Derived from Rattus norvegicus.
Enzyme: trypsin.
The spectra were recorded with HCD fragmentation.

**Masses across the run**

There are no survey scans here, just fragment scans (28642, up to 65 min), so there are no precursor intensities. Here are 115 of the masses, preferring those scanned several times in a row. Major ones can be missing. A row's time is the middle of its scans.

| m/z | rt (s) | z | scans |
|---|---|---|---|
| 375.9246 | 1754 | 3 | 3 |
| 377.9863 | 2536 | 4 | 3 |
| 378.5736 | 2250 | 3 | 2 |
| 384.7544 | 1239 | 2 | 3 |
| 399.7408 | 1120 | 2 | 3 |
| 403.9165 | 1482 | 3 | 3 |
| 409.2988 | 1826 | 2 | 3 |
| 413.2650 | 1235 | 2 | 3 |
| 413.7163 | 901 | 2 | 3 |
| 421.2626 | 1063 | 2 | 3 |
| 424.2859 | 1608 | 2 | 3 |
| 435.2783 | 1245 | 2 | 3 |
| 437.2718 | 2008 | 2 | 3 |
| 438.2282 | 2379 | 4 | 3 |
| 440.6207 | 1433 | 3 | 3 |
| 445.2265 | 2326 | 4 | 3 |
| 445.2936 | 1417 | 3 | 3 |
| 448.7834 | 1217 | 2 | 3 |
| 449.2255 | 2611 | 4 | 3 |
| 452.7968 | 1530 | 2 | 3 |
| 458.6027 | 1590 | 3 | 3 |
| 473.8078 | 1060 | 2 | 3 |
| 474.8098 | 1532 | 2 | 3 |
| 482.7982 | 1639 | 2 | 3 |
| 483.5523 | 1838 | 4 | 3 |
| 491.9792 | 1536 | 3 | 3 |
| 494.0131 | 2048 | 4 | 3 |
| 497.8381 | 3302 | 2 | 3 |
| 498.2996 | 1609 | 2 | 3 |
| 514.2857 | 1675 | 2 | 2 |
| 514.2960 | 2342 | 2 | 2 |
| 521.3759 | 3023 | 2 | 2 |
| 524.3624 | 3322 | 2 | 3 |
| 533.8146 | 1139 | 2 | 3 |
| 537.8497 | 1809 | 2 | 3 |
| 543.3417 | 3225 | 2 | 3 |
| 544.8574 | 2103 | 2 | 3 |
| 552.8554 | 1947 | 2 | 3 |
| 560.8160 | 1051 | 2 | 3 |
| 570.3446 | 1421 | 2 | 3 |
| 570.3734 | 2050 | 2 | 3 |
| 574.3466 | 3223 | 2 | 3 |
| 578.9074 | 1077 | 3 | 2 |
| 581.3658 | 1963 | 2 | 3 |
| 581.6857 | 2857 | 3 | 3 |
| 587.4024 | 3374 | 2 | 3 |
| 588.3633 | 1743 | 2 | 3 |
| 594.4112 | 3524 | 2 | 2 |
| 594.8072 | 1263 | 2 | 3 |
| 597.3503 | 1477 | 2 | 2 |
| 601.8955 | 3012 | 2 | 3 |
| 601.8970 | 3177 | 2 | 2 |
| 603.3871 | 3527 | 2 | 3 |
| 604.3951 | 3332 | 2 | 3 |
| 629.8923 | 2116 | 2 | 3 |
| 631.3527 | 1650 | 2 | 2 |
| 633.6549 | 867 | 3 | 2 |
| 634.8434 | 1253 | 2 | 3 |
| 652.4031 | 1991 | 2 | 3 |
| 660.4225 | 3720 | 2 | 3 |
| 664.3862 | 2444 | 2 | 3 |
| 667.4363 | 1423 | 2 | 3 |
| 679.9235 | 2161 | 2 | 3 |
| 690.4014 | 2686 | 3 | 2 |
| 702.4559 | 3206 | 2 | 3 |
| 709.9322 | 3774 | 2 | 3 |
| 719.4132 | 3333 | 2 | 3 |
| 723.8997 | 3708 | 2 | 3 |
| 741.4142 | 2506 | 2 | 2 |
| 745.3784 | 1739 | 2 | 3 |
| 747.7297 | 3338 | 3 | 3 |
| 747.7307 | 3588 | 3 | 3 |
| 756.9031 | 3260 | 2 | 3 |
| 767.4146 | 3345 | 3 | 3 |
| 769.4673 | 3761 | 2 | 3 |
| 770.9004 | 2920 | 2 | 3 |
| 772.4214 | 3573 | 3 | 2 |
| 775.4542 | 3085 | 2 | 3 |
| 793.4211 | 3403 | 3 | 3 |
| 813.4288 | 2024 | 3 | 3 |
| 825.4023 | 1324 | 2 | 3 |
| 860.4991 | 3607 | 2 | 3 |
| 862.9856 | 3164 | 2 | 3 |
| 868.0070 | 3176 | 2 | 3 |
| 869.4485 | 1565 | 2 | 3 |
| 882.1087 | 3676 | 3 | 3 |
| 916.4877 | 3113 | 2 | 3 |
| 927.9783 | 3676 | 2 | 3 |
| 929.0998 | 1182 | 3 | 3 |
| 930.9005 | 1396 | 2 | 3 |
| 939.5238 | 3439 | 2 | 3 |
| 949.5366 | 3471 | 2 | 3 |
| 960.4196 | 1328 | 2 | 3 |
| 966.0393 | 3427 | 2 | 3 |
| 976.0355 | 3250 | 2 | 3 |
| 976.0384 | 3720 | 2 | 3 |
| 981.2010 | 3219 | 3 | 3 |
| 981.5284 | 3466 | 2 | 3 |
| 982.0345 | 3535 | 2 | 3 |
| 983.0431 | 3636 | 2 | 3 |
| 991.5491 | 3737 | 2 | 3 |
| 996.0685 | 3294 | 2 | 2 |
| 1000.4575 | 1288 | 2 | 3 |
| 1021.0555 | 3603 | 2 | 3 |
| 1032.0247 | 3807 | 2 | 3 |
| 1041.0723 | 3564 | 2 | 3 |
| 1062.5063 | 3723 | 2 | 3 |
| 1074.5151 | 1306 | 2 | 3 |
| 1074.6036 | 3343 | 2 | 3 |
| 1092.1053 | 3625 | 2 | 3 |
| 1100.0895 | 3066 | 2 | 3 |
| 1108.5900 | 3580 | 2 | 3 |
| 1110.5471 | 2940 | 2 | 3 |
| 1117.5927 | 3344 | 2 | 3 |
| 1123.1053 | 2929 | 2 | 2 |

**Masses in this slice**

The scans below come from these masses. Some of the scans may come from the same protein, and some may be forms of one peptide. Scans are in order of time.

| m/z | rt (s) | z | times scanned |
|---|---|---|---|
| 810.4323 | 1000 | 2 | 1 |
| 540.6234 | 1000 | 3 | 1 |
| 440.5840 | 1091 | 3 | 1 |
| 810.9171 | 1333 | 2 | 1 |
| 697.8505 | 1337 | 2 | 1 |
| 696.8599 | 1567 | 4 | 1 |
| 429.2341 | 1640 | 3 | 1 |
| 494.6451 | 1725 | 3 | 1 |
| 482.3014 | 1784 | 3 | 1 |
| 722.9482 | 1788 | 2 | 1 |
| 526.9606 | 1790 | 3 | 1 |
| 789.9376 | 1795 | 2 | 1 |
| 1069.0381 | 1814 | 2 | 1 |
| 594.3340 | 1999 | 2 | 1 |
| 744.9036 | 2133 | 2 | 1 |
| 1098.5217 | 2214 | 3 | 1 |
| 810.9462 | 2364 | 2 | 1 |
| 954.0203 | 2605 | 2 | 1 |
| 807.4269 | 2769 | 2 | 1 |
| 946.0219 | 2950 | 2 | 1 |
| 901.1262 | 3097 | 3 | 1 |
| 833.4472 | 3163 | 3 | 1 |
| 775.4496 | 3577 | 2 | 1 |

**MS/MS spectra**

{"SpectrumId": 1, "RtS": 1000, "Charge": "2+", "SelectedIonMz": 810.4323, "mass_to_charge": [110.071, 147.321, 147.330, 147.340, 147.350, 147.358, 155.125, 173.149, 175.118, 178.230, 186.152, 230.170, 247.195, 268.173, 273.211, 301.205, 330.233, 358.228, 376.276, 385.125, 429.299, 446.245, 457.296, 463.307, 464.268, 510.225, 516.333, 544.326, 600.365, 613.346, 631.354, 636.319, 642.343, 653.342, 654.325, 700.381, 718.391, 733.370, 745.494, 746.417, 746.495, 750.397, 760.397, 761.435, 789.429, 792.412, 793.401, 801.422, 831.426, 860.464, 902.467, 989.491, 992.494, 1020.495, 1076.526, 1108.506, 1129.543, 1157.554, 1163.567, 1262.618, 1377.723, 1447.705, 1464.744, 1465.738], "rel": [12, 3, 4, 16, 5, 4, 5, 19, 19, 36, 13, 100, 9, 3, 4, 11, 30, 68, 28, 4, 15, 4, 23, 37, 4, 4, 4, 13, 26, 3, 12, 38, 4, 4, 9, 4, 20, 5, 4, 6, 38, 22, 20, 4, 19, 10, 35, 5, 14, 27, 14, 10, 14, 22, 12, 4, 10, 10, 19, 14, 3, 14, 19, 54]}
Peak labels:
ion	m/z
immonium H	110.071
cleaved tag	230.170
a1	330.233
b1	358.228
y1	376.276
int(C[Carbamidomethyl]HS)	385.125
a2	429.299
b2	457.296
y2	463.307
a3	516.333
b3	544.326
y3	600.365
b4-H2O	613.346
b4	631.354
b5-H2O	700.381
b5	718.391
y4	760.397
a6	761.435
b6	789.429
p-H2O^2+	801.422
y5	831.426
b7	860.464
y6	902.467
y7	989.491
a8	992.494
b8	1020.495
y8	1076.526
b9	1157.554
y9	1163.567
y10	1262.618
Proposed peptide: [TMT6plex]-QVSSSAAC[Carbamidomethyl]HSK[TMT6plex]
Est. probability: 99%
Protein: Protein arginine N-methyltransferase 7 (Prmt7, Q5U4E8)

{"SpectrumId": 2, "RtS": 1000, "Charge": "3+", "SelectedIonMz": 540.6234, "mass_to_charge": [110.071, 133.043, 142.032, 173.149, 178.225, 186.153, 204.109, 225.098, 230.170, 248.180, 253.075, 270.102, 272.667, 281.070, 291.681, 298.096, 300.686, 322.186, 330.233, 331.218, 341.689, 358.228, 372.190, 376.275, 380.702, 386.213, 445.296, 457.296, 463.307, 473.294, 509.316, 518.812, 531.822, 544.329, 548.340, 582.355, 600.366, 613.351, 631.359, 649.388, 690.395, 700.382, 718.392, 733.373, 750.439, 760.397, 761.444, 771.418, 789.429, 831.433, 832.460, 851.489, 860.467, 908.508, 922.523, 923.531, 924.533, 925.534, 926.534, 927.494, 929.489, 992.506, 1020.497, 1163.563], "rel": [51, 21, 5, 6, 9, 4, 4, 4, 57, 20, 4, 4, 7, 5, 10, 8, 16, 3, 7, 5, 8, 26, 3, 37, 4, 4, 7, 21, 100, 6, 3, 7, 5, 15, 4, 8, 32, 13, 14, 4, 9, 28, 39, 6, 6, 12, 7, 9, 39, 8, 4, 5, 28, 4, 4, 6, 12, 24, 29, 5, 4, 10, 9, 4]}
Same neutral mass as scan 1, at another charge and at about the same time. The peaks in common include scan 1's b7, b8, y1, y2, y3, y4, y5 and y9.
Peak labels:
ion	m/z
immonium H	110.071
immonium C(cam)	133.043
int(HS)	225.098
cleaved tag	230.170
int(C[Carbamidomethyl]H-CO)	270.102
y3-H2O^2+	291.681
int(C[Carbamidomethyl]H)	298.096
y3^2+	300.686
a1	330.233
b1	358.228
y4-NH3^2+	372.190
y1	376.275
y4^2+	380.702
y2-H2O	445.296
b2	457.296
y2	463.307
b3	544.329
y3-H2O	582.355
y3	600.366
b4-H2O	613.351
b4	631.359
a5	690.395
b5-H2O	700.382
b5	718.392
y4	760.397
b6-H2O	771.418
b6	789.429
y5	831.433
b7	860.467
a8	992.506
b8	1020.497
y9	1163.563
Proposed peptide: [TMT6plex]-QVSSSAAC[Carbamidomethyl]HSK[TMT6plex]
Est. probability: 99%
Protein: Protein arginine N-methyltransferase 7 (Prmt7, Q5U4E8)

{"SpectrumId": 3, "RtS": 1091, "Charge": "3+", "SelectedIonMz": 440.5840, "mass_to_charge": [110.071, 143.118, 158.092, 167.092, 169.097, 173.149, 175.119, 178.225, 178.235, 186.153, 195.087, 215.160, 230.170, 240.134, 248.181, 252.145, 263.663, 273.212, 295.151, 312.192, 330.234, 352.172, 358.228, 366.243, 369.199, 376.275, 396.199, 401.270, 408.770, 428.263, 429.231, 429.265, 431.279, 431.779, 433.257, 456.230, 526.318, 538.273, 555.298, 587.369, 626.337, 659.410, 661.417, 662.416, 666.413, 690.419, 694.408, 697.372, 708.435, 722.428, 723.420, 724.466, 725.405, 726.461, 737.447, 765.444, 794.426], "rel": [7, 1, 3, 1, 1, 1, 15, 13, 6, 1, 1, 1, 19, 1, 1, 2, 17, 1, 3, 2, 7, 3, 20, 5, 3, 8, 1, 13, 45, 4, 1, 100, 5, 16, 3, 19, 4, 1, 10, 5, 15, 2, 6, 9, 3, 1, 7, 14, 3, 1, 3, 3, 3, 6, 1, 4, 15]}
Peak labels:
ion	m/z
immonium H	110.071
y1-NH3	158.092
int(GH-CO)	167.092
int(AP)	169.097
y1	175.119
int(GH)	195.087
cleaved tag	230.170
int(AAP)	240.134
y2-NH3	295.151
a2	330.234
y3-NH3	352.172
b2	358.228
y3	369.199
a3	401.270
b3	429.265
y4	456.230
b4	526.318
y5-NH3	538.273
y5	555.298
y6	626.337
a6	666.413
b6	694.408
y7	697.372
a7	737.447
b7	765.444
y8	794.426
Proposed peptide: [TMT6plex]-GAAPPAAVSGHR
Est. probability: 99%
Protein: Microtubule-associated protein 1A (Map1a, P34926)

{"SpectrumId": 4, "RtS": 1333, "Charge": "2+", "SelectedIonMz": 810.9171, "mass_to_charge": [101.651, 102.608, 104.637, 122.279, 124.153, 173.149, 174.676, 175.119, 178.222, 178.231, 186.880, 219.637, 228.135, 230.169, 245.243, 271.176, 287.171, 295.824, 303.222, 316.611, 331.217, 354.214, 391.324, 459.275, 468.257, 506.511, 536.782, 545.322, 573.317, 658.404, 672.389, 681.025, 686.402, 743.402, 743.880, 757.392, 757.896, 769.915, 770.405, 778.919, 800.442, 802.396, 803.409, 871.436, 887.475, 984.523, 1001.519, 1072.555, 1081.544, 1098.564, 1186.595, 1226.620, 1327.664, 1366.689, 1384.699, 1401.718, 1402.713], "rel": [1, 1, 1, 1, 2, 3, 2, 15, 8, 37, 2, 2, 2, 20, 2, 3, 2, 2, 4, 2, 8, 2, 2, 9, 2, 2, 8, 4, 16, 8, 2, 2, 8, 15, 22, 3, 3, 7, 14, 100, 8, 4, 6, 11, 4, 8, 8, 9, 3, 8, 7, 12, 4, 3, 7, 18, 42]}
Peak labels:
ion	m/z
y1	175.119
cleaved tag	230.169
y2-NH3	271.176
a1	303.222
b1	331.217
b2	459.275
a3	545.322
b3	573.317
a4	658.404
b4	686.402
y7-CH4SO	757.392
p-CH4SO^2+	778.919
b5	800.442
p-NH3^2+	802.396
y8-CH4SO	871.436
b6	887.475
y9-CH4SO	984.523
b7	1001.519
b8	1072.555
y10-CH4SO	1098.564
b9	1186.595
y11-CH4SO	1226.620
Proposed peptide: [TMT6plex]-TQNINSNANM[Oxidation]LR
Est. probability: 99%
Protein: Cytoskeleton-associated protein 5 (Ckap5, A0A8I6ALB1)

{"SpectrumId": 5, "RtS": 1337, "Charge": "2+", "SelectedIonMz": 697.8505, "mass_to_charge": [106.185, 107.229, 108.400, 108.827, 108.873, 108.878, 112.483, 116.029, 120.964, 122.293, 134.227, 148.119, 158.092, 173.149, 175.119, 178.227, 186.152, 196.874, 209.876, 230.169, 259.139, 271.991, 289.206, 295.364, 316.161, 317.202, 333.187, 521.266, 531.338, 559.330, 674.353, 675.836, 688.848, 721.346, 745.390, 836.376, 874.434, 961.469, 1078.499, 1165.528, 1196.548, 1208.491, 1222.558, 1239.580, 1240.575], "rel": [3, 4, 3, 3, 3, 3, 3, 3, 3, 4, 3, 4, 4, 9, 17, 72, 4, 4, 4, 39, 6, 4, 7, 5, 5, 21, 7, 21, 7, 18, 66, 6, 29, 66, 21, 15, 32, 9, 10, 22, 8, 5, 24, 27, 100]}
Peak labels:
ion	m/z
y1-NH3	158.092
y1	175.119
cleaved tag	230.169
y2-NH3	259.139
a1	289.206
y3-NH3	316.161
b1	317.202
y3	333.187
y5	521.266
a3	531.338
b3	559.330
b4	674.353
p-H2O^2+	688.848
y7	721.346
b5	745.390
y8	836.376
b6	874.434
b7	961.469
y10	1078.499
Proposed peptide: [TMT6plex]-SLEDAESTGTR
Est. probability: 99%
Protein: Zinc finger protein 318 (Zfp318, F1M0H0)

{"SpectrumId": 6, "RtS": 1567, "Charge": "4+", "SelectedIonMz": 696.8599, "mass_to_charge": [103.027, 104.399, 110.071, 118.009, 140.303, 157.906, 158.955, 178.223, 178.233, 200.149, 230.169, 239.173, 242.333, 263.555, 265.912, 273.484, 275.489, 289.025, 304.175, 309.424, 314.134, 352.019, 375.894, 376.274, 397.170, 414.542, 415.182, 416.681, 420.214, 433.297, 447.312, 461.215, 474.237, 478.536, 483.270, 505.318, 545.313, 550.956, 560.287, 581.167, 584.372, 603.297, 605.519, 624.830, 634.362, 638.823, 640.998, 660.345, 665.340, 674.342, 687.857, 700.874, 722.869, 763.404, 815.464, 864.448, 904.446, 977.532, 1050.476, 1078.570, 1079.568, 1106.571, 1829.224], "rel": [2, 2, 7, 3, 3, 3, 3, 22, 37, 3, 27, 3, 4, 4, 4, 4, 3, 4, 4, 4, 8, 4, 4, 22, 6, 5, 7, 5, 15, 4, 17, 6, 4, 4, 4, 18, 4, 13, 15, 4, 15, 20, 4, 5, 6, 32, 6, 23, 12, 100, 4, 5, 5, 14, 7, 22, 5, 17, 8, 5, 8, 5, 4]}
Peak labels:
ion	m/z
immonium H	110.071
cleaved tag	230.169
y1	376.274
int(PPHE)	461.215
b2	474.237
y2	505.318
b11^3+	560.287
b12^3+	603.297
y3	634.362
b7^2+	638.823
b13^3+	640.998
b8-H2O^2+	665.340
b8^2+	674.342
b9^2+	722.869
y4	763.404
y5	864.448
b12^2+	904.446
y6	977.532
y7	1106.571
Proposed peptide: [TMT6plex]-DEENDSK[TMT6plex]APPHELTEEEK[TMT6plex]
Est. probability: 99%
Protein: Cytoplasmic dynein 1 intermediate chain 2 (Dync1i2, Q62871)

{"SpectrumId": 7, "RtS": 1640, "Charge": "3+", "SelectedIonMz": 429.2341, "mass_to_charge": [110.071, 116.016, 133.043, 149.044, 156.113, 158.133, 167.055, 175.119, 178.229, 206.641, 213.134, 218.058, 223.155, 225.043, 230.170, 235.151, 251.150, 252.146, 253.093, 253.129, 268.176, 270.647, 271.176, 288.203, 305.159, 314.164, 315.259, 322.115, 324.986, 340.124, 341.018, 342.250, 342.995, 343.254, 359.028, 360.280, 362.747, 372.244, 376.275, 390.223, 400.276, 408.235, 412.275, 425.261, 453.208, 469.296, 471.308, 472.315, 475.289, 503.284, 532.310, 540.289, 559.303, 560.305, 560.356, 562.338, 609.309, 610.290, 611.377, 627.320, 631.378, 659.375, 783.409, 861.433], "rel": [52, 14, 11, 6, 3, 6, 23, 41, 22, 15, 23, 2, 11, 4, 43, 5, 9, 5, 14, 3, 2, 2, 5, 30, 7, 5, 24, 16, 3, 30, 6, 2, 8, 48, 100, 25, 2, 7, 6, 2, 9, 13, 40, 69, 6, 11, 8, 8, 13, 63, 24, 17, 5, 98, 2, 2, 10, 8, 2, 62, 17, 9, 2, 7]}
Peak labels:
ion	m/z
immonium H	110.071
immonium C(cam)	133.043
y1	175.119
y3^2+	213.134
int(C[Carbamidomethyl]G)	218.058
int(HI-CO)	223.155
cleaved tag	230.170
int(HI)	251.150
int(DH)	253.093
y4^2+	270.647
y2-NH3	271.176
y2	288.203
y5-H2O^2+	305.159
y5^2+	314.164
a1	315.259
int(SDH-H2O)	322.115
int(SDH)	340.124
b1	343.254
y3-NH3	408.235
y3	425.261
int(SDHI)	453.208
a2	475.289
b2	503.284
a3	532.310
y4	540.289
b3	560.305
y5-H2O	609.309
y5-NH3	610.290
y5	627.320
a4	631.378
b4	659.375
y7	783.409
b6	861.433
Proposed peptide: [TMT6plex]-IC[Carbamidomethyl]GVSDHIR
Est. probability: 99%
Protein: Dpy-19 like 2 (Dpy19l2, A0A8I6G8Q8)

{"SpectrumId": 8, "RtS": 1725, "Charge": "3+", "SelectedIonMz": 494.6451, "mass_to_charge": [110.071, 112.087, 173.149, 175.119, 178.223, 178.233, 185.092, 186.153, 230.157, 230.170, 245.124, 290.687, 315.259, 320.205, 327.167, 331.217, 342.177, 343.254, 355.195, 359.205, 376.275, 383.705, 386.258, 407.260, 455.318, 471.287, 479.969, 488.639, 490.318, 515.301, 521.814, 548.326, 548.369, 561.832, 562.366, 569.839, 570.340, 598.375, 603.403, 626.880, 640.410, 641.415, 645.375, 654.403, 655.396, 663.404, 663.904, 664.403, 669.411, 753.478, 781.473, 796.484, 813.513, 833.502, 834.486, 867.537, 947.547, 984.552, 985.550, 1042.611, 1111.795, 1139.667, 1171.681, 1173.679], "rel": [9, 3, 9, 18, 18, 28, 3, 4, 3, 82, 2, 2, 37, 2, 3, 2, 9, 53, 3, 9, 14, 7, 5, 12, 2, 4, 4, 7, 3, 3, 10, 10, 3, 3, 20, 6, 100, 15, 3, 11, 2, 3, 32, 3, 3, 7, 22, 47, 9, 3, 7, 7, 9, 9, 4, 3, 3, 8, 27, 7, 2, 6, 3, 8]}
Peak labels:
ion	m/z
immonium R-NH3	112.087
y1	175.119
int(PS)	185.092
cleaved tag	230.170
y2-NH3	245.124
a1	315.259
int(PTGA)	327.167
y3-NH3	342.177
b1	343.254
y3	359.205
y5^2+	407.260
int(PK[TMT6plex])	455.318
y7^2+	471.287
p-H2O^3+	488.639
y8^2+	521.814
y9-NH3^2+	561.832
b7^2+	562.366
y9^2+	570.340
b4	598.375
a5	641.415
b9^2+	654.403
b5	669.411
int(PTGAPK[TMT6plex])	781.473
y5-NH3	796.484
y5	813.513
y8	1042.611
y9	1139.667
Proposed peptide: [TMT6plex]-LPTGAPK[TMT6plex]PSR
Est. probability: 99%
Protein: Cytoskeleton-associated protein 5 (Ckap5, A0A8I6ALB1)

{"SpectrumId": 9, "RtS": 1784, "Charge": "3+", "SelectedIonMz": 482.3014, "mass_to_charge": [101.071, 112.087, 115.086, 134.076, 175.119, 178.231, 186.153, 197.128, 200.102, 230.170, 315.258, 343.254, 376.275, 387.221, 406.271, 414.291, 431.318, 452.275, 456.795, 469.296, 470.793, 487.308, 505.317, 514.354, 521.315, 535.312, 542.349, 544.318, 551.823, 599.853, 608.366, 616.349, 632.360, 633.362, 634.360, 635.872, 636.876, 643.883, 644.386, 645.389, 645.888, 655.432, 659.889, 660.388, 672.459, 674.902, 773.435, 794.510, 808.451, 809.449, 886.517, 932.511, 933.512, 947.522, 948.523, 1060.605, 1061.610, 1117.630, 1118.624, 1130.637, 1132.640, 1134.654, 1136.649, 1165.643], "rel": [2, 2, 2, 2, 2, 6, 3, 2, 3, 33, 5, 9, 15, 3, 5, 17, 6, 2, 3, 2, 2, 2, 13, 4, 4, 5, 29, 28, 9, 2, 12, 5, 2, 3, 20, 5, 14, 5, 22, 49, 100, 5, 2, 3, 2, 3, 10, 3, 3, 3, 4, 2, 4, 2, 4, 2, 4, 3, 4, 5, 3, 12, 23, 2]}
Peak labels:
ion	m/z
immonium Q	101.071
immonium R-NH3	112.087
cleaved tag	230.170
a1	315.258
b1	343.254
y1	376.275
y4-NH3^2+	387.221
b5^2+	406.271
b2	414.291
y5^2+	452.275
b6^2+	470.793
y2-H2O	487.308
y2	505.317
a3	514.354
b7^2+	535.312
b3	542.349
y7^2+	551.823
y3-H2O	616.349
y3	634.360
b4	655.432
y4-NH3	773.435
b5-NH3	794.510
y5-NH3	886.517
Proposed peptide: [TMT6plex]-LAQIREEK[TMT6plex]
Est. probability: 99%
Protein: Cytoplasmic dynein 1 intermediate chain 2 (Dync1i2, Q62871) (or a close relative)

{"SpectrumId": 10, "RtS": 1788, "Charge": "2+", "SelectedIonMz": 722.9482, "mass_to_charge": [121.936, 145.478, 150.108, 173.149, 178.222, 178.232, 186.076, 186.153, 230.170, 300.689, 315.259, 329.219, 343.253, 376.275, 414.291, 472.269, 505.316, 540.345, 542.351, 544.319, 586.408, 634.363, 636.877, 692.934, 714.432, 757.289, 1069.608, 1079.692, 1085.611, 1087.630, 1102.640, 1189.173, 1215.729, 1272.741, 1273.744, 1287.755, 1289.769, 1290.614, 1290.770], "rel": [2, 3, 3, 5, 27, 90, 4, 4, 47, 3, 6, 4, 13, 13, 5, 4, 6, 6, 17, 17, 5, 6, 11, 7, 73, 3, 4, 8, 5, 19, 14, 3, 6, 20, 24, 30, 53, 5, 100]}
Same neutral mass as scan 9, at another charge and at about the same time. Shared peaks include scan 9's b1, b2, b3, y1, y2 and y3.
Peak labels:
ion	m/z
cleaved tag	230.170
a1	315.259
b1	343.253
y1	376.275
b2	414.291
y2	505.316
b3	542.351
y3	634.363
p-NH3^2+	714.432
b7	1069.608
y7-NH3	1085.611
y7	1102.640
Proposed peptide: [TMT6plex]-LAQIREEK[TMT6plex]
Est. probability: 98%
Protein: Cytoplasmic dynein 1 intermediate chain 2 (Dync1i2, Q62871) (or a close relative)

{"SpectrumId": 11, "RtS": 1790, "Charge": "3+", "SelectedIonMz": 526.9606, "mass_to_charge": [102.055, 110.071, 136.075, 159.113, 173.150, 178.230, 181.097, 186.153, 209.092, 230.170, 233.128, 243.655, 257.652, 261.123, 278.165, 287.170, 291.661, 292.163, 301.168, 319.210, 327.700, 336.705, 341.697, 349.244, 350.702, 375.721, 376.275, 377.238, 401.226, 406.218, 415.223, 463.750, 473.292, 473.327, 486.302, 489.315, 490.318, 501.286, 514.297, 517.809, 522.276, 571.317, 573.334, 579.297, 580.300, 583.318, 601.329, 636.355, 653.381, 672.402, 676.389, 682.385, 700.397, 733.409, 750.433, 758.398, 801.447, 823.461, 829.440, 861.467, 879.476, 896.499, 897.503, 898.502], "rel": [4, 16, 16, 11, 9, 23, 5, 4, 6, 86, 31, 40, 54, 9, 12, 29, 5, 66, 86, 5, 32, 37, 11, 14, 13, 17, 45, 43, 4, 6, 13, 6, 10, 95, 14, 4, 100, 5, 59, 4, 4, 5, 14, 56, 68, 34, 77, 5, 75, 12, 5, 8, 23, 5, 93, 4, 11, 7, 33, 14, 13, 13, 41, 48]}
Peak labels:
ion	m/z
immonium E	102.055
immonium H	110.071
immonium Y	136.075
cleaved tag	230.170
int(PY-CO)	233.128
b2^2+	257.652
int(PY)	261.123
b3-H2O^2+	292.163
b3^2+	301.168
b4-H2O^2+	341.697
a1	349.244
b4^2+	350.702
y4^2+	375.721
y1	376.275
b1	377.238
b5-H2O^2+	406.218
b5^2+	415.223
b6^2+	463.750
y2-NH3	473.292
a2	486.302
y2	490.318
b2	514.297
a3	573.334
b3-H2O	583.318
b3	601.329
y3-NH3	636.355
y3	653.381
a4	672.402
b4-H2O	682.385
b4	700.397
y4-NH3	733.409
y4	750.433
a5	801.447
b5	829.440
y5-H2O	861.467
y5	879.476
Proposed peptide: [TMT6plex]-FHSVEPYNK[TMT6plex]
Est. probability: 99%
Protein: Signal transducer and activator of transcription 1 (Stat1, A0A0G2JX93)

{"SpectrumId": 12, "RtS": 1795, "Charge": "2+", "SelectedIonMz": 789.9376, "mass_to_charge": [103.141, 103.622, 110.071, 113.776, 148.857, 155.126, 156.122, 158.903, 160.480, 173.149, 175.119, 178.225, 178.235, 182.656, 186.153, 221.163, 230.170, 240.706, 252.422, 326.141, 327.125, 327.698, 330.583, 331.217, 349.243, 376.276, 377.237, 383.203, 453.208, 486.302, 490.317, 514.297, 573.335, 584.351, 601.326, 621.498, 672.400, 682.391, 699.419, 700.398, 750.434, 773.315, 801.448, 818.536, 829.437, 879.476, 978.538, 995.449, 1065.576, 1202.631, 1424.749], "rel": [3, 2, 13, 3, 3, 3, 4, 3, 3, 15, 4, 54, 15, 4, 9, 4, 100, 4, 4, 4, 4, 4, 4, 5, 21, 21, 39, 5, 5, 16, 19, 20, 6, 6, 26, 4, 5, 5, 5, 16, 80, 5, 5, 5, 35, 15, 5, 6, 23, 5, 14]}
The same neutral mass as scan 11, at another charge and at about the same time. Recurring here: scan 11's b2, b3, b4, b5, y1, y2, y4 and y5.
Peak labels:
ion	m/z
immonium H	110.071
cleaved tag	230.170
a1	349.243
y1	376.276
b1	377.237
int(HSVE)	453.208
a2	486.302
y2	490.317
b2	514.297
a3	573.335
b3	601.326
a4	672.400
b4-H2O	682.391
b4	700.398
y4	750.434
a5	801.448
b5	829.437
y5	879.476
y6	978.538
y7	1065.576
y8	1202.631
Proposed peptide: [TMT6plex]-FHSVEPYNK[TMT6plex]
Est. probability: 99%
Protein: Signal transducer and activator of transcription 1 (Stat1, A0A0G2JX93)

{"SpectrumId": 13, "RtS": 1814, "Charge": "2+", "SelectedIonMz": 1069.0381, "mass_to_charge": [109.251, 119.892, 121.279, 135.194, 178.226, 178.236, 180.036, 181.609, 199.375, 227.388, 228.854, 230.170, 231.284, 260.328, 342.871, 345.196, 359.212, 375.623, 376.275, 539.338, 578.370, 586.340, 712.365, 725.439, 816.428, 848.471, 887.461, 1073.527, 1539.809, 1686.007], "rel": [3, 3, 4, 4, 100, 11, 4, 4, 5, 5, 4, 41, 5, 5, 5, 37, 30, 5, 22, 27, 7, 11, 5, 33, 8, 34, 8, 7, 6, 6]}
Peak labels:
ion	m/z
cleaved tag	230.170
b1	359.212
y1	376.275
y2	539.338
b3	586.340
b5	816.428
y5	848.471
b6	887.461
b8	1073.527
Proposed peptide: [TMT6plex]-EVQTEAADSEPPDYK[TMT6plex]
Est. probability: 99%
Protein: Filamin A interacting protein 1-like (Filip1l, D4A900)

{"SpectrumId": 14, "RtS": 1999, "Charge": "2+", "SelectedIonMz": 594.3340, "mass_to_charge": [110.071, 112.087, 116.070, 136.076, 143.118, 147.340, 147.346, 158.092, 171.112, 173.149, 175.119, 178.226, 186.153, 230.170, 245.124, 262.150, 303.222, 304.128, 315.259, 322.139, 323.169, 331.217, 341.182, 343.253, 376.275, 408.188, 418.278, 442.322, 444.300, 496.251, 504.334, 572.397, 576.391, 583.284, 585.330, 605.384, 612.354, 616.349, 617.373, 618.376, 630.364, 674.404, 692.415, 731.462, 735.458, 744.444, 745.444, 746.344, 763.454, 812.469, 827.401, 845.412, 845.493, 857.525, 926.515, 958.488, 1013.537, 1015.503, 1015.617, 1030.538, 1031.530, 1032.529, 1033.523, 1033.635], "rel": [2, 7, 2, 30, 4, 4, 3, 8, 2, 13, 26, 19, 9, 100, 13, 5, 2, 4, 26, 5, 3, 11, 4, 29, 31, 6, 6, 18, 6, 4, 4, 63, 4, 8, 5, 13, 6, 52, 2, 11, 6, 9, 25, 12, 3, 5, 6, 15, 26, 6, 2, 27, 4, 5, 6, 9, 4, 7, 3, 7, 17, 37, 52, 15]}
Peak labels:
ion	m/z
immonium R-NH3	112.087
immonium Y	136.076
y1-NH3	158.092
y1	175.119
cleaved tag	230.170
y2-NH3	245.124
y2	262.150
int(YSA-H2O)	304.128
a1	315.259
int(YSA)	322.139
b1	343.253
y3-NH3	408.188
b2	442.322
y4	496.251
y5	583.284
p-H2O^2+	585.330
b3	605.384
b4-H2O	674.404
b4	692.415
a5	735.458
b5-H2O	745.444
y6	746.344
b5	763.454
y7-H2O	827.401
y7	845.412
b6	926.515
Proposed peptide: [TMT6plex]-IVYSAYSR
Est. probability: 99%
Protein: Dpy-19 like 2 (Dpy19l2, A0A8I6G8Q8)

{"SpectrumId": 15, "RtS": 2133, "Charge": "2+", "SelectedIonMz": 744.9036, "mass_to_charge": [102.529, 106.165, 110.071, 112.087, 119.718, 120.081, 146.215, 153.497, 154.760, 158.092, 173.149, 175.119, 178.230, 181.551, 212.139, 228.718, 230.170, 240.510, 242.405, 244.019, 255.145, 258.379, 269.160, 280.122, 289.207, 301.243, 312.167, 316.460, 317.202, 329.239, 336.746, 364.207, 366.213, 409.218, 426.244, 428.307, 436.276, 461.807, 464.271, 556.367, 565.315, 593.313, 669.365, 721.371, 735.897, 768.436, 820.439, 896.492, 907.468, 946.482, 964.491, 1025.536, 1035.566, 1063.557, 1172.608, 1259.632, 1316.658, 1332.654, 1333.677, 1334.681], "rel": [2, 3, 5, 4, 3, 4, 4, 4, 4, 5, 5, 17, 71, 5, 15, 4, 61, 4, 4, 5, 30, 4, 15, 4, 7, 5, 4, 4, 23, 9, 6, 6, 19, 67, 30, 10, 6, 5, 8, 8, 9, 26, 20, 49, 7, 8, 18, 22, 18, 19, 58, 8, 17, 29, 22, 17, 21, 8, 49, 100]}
Peak labels:
ion	m/z
immonium R-NH3	112.087
immonium F	120.081
y1-NH3	158.092
y1	175.119
cleaved tag	230.170
y2-NH3	255.145
a1	289.207
y3-NH3	312.167
b1	317.202
y4-NH3	409.218
y4	426.244
a2	436.276
b2	464.271
a3	565.315
b3	593.313
y7	669.365
b4	721.371
p-H2O^2+	735.897
y8	768.436
b5	820.439
y9	896.492
b6	907.468
b7-H2O	946.482
b7	964.491
y10	1025.536
a8	1035.566
b8	1063.557
y11	1172.608
Proposed peptide: [TMT6plex]-SFEQVSGVPGPR
Est. probability: 99%
Protein: Hyccin PI4KA lipid kinase complex subunit 1 (Hycc1, A0ABK0M1U5)

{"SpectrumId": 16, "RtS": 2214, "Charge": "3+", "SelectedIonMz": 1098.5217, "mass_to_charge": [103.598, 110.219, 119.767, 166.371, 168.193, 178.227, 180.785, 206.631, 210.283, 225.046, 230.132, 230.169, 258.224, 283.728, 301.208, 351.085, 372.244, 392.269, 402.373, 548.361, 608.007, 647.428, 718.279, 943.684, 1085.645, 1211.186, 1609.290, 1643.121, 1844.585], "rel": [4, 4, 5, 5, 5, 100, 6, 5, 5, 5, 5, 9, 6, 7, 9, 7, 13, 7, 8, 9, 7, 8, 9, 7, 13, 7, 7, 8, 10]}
Peak labels:
ion	m/z
cleaved tag	230.169
b1	301.208
b2	372.244
y3	548.361
y4	647.428
y9	1085.645
Proposed peptide: [TMT6plex]-AAPSSEGDSC[Carbamidomethyl]DGVEAADTEEPGGNIVATK[TMT6plex] as its M+1 isotope
Est. probability: 60%
Protein: Homeobox protein cut-like 1 (Cux1, P53565), if the peptide is right

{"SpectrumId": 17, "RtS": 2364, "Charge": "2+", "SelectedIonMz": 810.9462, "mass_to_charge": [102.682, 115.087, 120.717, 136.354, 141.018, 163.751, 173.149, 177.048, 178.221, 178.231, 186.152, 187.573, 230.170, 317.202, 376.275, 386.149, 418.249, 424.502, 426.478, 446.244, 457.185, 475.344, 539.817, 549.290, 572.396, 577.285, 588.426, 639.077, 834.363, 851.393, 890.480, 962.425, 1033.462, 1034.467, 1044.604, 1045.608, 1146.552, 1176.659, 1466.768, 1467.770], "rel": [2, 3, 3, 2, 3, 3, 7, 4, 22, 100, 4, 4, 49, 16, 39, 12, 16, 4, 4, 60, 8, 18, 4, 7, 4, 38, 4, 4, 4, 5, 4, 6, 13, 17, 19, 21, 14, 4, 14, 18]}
Peak labels:
ion	m/z
cleaved tag	230.170
b1	317.202
y1	376.275
int(PC[Carbamidomethyl]Q)	386.149
a2	418.249
b2	446.244
int(PC[Carbamidomethyl]QA)	457.185
y2	475.344
a3	549.290
b3	577.285
y3	588.426
b5	834.363
b6	962.425
b7	1033.462
y7	1044.604
y7 iso1	1045.608
b8	1146.552
Proposed peptide: [TMT6plex]-SEMPC[Carbamidomethyl]QALVK[TMT6plex]
Est. probability: 99%
Protein: Cytoskeleton-associated protein 5 (Ckap5, A0A8I6ALB1)

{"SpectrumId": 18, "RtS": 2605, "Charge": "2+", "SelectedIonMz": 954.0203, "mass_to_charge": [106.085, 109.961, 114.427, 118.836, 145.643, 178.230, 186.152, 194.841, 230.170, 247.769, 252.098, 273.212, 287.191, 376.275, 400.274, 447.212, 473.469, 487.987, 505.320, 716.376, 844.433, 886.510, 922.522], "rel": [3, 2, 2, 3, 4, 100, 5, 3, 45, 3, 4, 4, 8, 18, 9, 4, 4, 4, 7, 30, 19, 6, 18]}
Peak labels:
ion	m/z
cleaved tag	230.170
b1	287.191
y1	376.275
b2	400.274
y2	505.320
b5	716.376
b6	844.433
Proposed peptide: [TMT6plex]-GLNSDQLNM[Oxidation]LAEK[TMT6plex]
Est. probability: 99%
Protein: Signal transducer and activator of transcription 1 (Stat1, A0A0G2JX93)

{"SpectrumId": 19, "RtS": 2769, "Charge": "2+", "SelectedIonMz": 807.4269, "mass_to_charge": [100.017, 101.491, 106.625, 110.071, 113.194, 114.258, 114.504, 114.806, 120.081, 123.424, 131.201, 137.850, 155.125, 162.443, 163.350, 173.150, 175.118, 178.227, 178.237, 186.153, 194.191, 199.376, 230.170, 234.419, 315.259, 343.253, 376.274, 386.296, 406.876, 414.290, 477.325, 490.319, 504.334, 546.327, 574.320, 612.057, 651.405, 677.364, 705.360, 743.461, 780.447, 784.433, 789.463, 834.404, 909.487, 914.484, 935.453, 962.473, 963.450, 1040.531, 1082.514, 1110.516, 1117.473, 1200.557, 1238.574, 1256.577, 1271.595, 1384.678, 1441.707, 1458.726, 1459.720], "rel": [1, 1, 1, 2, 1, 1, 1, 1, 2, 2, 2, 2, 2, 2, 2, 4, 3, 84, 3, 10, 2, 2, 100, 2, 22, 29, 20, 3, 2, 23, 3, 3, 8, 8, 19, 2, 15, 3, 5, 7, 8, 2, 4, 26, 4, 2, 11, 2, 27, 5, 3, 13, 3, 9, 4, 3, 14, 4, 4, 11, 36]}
Peak labels:
ion	m/z
immonium F	120.081
cleaved tag	230.170
a1	315.259
b1	343.253
y1	376.274
a2	386.296
b2	414.290
y2	504.334
a3	546.327
b3	574.320
y3	651.405
a4	677.364
b4	705.360
y4	780.447
b5	834.404
y5	909.487
a6	935.453
b6	963.450
y6	1040.531
a7	1082.514
b7	1110.516
y7	1200.557
b8	1238.574
y8	1271.595
Proposed peptide: [TMT6plex]-LAC[Carbamidomethyl]MEEFQK[TMT6plex]
Est. probability: 99%
Protein: Cytoskeleton-associated protein 5 (Ckap5, A0A8I6ALB1)

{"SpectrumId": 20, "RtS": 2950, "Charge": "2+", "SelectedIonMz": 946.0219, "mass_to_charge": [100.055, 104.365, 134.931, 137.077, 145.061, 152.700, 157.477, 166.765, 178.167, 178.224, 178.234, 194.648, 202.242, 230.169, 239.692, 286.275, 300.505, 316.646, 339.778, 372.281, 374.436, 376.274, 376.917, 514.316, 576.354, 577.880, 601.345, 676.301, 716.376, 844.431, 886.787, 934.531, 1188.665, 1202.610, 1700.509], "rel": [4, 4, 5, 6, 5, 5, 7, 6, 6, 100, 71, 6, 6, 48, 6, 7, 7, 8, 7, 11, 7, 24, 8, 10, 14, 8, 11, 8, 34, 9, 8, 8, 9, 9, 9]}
Against scan 18, this peptide measures about 16.00 Da lighter. Shared peaks include scan 18's b5, b6 and y1.
Peak labels:
ion	m/z
cleaved tag	230.169
a2	372.281
y1	376.274
b3	514.316
y3	576.354
b4	601.345
b5	716.376
b6	844.431
y6	934.531
b9	1202.610
Proposed peptide: [TMT6plex]-GLNSDQLNMLAEK[TMT6plex]
Est. probability: 99%
Protein: Signal transducer and activator of transcription 1 (Stat1, A0A0G2JX93)

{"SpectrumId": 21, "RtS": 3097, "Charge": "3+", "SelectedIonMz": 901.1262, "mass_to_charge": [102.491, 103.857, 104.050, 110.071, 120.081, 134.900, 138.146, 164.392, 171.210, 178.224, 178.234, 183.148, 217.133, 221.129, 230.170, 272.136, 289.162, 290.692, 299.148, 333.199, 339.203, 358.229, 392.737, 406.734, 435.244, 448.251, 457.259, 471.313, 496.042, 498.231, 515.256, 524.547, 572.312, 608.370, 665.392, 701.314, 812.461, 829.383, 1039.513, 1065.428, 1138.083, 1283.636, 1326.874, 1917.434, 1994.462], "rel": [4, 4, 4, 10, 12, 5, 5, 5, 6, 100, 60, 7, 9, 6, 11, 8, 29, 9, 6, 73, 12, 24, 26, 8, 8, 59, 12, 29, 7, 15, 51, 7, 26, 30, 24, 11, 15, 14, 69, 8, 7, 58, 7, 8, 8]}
Peak labels:
ion	m/z
immonium H	110.071
immonium F	120.081
cleaved tag	230.170
y2-NH3	272.136
y2	289.162
b4^2+	333.199
int(PLQ)	339.203
b1	358.229
b5^2+	406.734
b6-H2O^2+	448.251
b6^2+	457.259
b2	471.313
y4-NH3	498.231
y4	515.256
b8-H2O^2+	572.312
b3	608.370
b4	665.392
y6	701.314
b5	812.461
y7	829.383
y9	1039.513
y11	1283.636
Proposed peptide: [TMT6plex]-QLHGFTFTEQPFPLQGEPENR
Est. probability: 99%
Protein: Centrosomal protein of 55 kDa (Cep55, Q4V7C8)

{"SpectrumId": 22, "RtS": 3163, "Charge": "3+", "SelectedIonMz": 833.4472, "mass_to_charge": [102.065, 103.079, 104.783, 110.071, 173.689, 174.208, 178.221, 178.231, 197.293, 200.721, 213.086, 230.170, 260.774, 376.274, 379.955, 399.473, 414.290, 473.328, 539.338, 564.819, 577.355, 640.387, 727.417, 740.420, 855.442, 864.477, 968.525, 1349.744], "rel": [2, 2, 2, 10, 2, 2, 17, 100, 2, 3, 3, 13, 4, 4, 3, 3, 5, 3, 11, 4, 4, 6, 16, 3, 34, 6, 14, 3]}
Peak labels:
ion	m/z
immonium H	110.071
int(PD)	213.086
cleaved tag	230.170
y1	376.274
b2	414.290
y2	539.338
b3	577.355
y3	640.387
y4	727.417
b4	740.420
b5	855.442
y5	864.477
b6	968.525
Proposed peptide: [TMT6plex]-ALYYDLINNPDIHSTYK[TMT6plex]
Est. probability: 99%
Protein: Alpha-2 antiplasmin (Serpinf1, Q68G45)

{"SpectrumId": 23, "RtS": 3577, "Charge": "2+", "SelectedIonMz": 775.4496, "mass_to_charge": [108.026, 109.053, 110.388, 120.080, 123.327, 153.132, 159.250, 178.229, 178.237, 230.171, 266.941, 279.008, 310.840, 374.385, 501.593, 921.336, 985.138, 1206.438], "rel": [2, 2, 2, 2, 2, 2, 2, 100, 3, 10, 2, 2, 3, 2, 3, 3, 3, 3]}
Peak labels: none
Proposed peptide: unidentified

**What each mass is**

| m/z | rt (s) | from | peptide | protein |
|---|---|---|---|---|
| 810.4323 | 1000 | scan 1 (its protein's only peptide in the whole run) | [TMT6plex]-QVSSSAAC[Carbamidomethyl]HSK[TMT6plex] | Prmt7 (rests on one peptide) |
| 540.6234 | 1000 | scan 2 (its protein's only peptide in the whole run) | [TMT6plex]-QVSSSAAC[Carbamidomethyl]HSK[TMT6plex] | Prmt7 (rests on one peptide) |
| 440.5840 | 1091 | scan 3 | [TMT6plex]-GAAPPAAVSGHR | Map1a |
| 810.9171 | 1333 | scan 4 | [TMT6plex]-TQNINSNANM[Oxidation]LR | Ckap5 |
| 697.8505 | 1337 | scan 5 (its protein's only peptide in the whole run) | [TMT6plex]-SLEDAESTGTR | Zfp318 (rests on one peptide) |
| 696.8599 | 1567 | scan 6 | [TMT6plex]-DEENDSK[TMT6plex]APPHELTEEEK[TMT6plex] | Dync1i2 |
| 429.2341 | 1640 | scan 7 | [TMT6plex]-IC[Carbamidomethyl]GVSDHIR | Dpy19l2 |
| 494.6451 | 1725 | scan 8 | [TMT6plex]-LPTGAPK[TMT6plex]PSR | Ckap5 |
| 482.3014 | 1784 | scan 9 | [TMT6plex]-LAQIREEK[TMT6plex] | Dync1i2 (or a close relative) |
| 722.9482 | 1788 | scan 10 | [TMT6plex]-LAQIREEK[TMT6plex] | Dync1i2 (or a close relative) |
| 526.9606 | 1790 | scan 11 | [TMT6plex]-FHSVEPYNK[TMT6plex] | Stat1 |
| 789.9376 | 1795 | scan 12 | [TMT6plex]-FHSVEPYNK[TMT6plex] | Stat1 |
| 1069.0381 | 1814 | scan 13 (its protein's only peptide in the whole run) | [TMT6plex]-EVQTEAADSEPPDYK[TMT6plex] | Filip1l (rests on one peptide) |
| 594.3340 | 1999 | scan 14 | [TMT6plex]-IVYSAYSR | Dpy19l2 |
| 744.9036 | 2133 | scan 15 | [TMT6plex]-SFEQVSGVPGPR | Hycc1 |
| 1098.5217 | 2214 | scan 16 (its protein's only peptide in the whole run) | [TMT6plex]-AAPSSEGDSC[Carbamidomethyl]DGVEAADTEEPGGNIVATK[TMT6plex] as its M+1 isotope (uncertain) | Cux1, if the peptide is right (rests on one peptide) |
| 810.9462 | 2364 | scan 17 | [TMT6plex]-SEMPC[Carbamidomethyl]QALVK[TMT6plex] | Ckap5 |
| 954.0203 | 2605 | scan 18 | [TMT6plex]-GLNSDQLNM[Oxidation]LAEK[TMT6plex] | Stat1 |
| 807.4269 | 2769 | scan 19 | [TMT6plex]-LAC[Carbamidomethyl]MEEFQK[TMT6plex] | Ckap5 |
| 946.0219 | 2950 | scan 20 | [TMT6plex]-GLNSDQLNMLAEK[TMT6plex] | Stat1 |
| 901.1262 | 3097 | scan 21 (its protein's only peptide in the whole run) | [TMT6plex]-QLHGFTFTEQPFPLQGEPENR | Cep55 (rests on one peptide) |
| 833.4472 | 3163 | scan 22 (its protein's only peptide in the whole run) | [TMT6plex]-ALYYDLINNPDIHSTYK[TMT6plex] | Serpinf1 (rests on one peptide) |
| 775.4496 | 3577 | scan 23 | unknown | - |

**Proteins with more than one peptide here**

- Scans 4, 8, 17 and 19: 4 peptides of Cytoskeleton-associated protein 5 (Ckap5, A0A8I6ALB1). These scans cover residues 221-230, 617-625, 633-642 and 1442-1453 of its 2040 residues.
- Scans 6, 9 and 10: 2 peptides of Cytoplasmic dynein 1 intermediate chain 2 (Dync1i2, Q62871). These scans cover residues 18-25 and 196-213 of its 638 residues. 1 of the peptides could also come from a close relative.
- Scans 7 and 14: 2 peptides of Dpy-19 like 2 (Dpy19l2, A0A8I6G8Q8). These scans cover residues 462-470 and 704-711 of its 790 residues.
- Scans 11, 12, 18 and 20: 2 peptides of Signal transducer and activator of transcription 1 (Stat1, A0A0G2JX93). These scans cover residues 172-184 and 285-293 of its 1205 residues.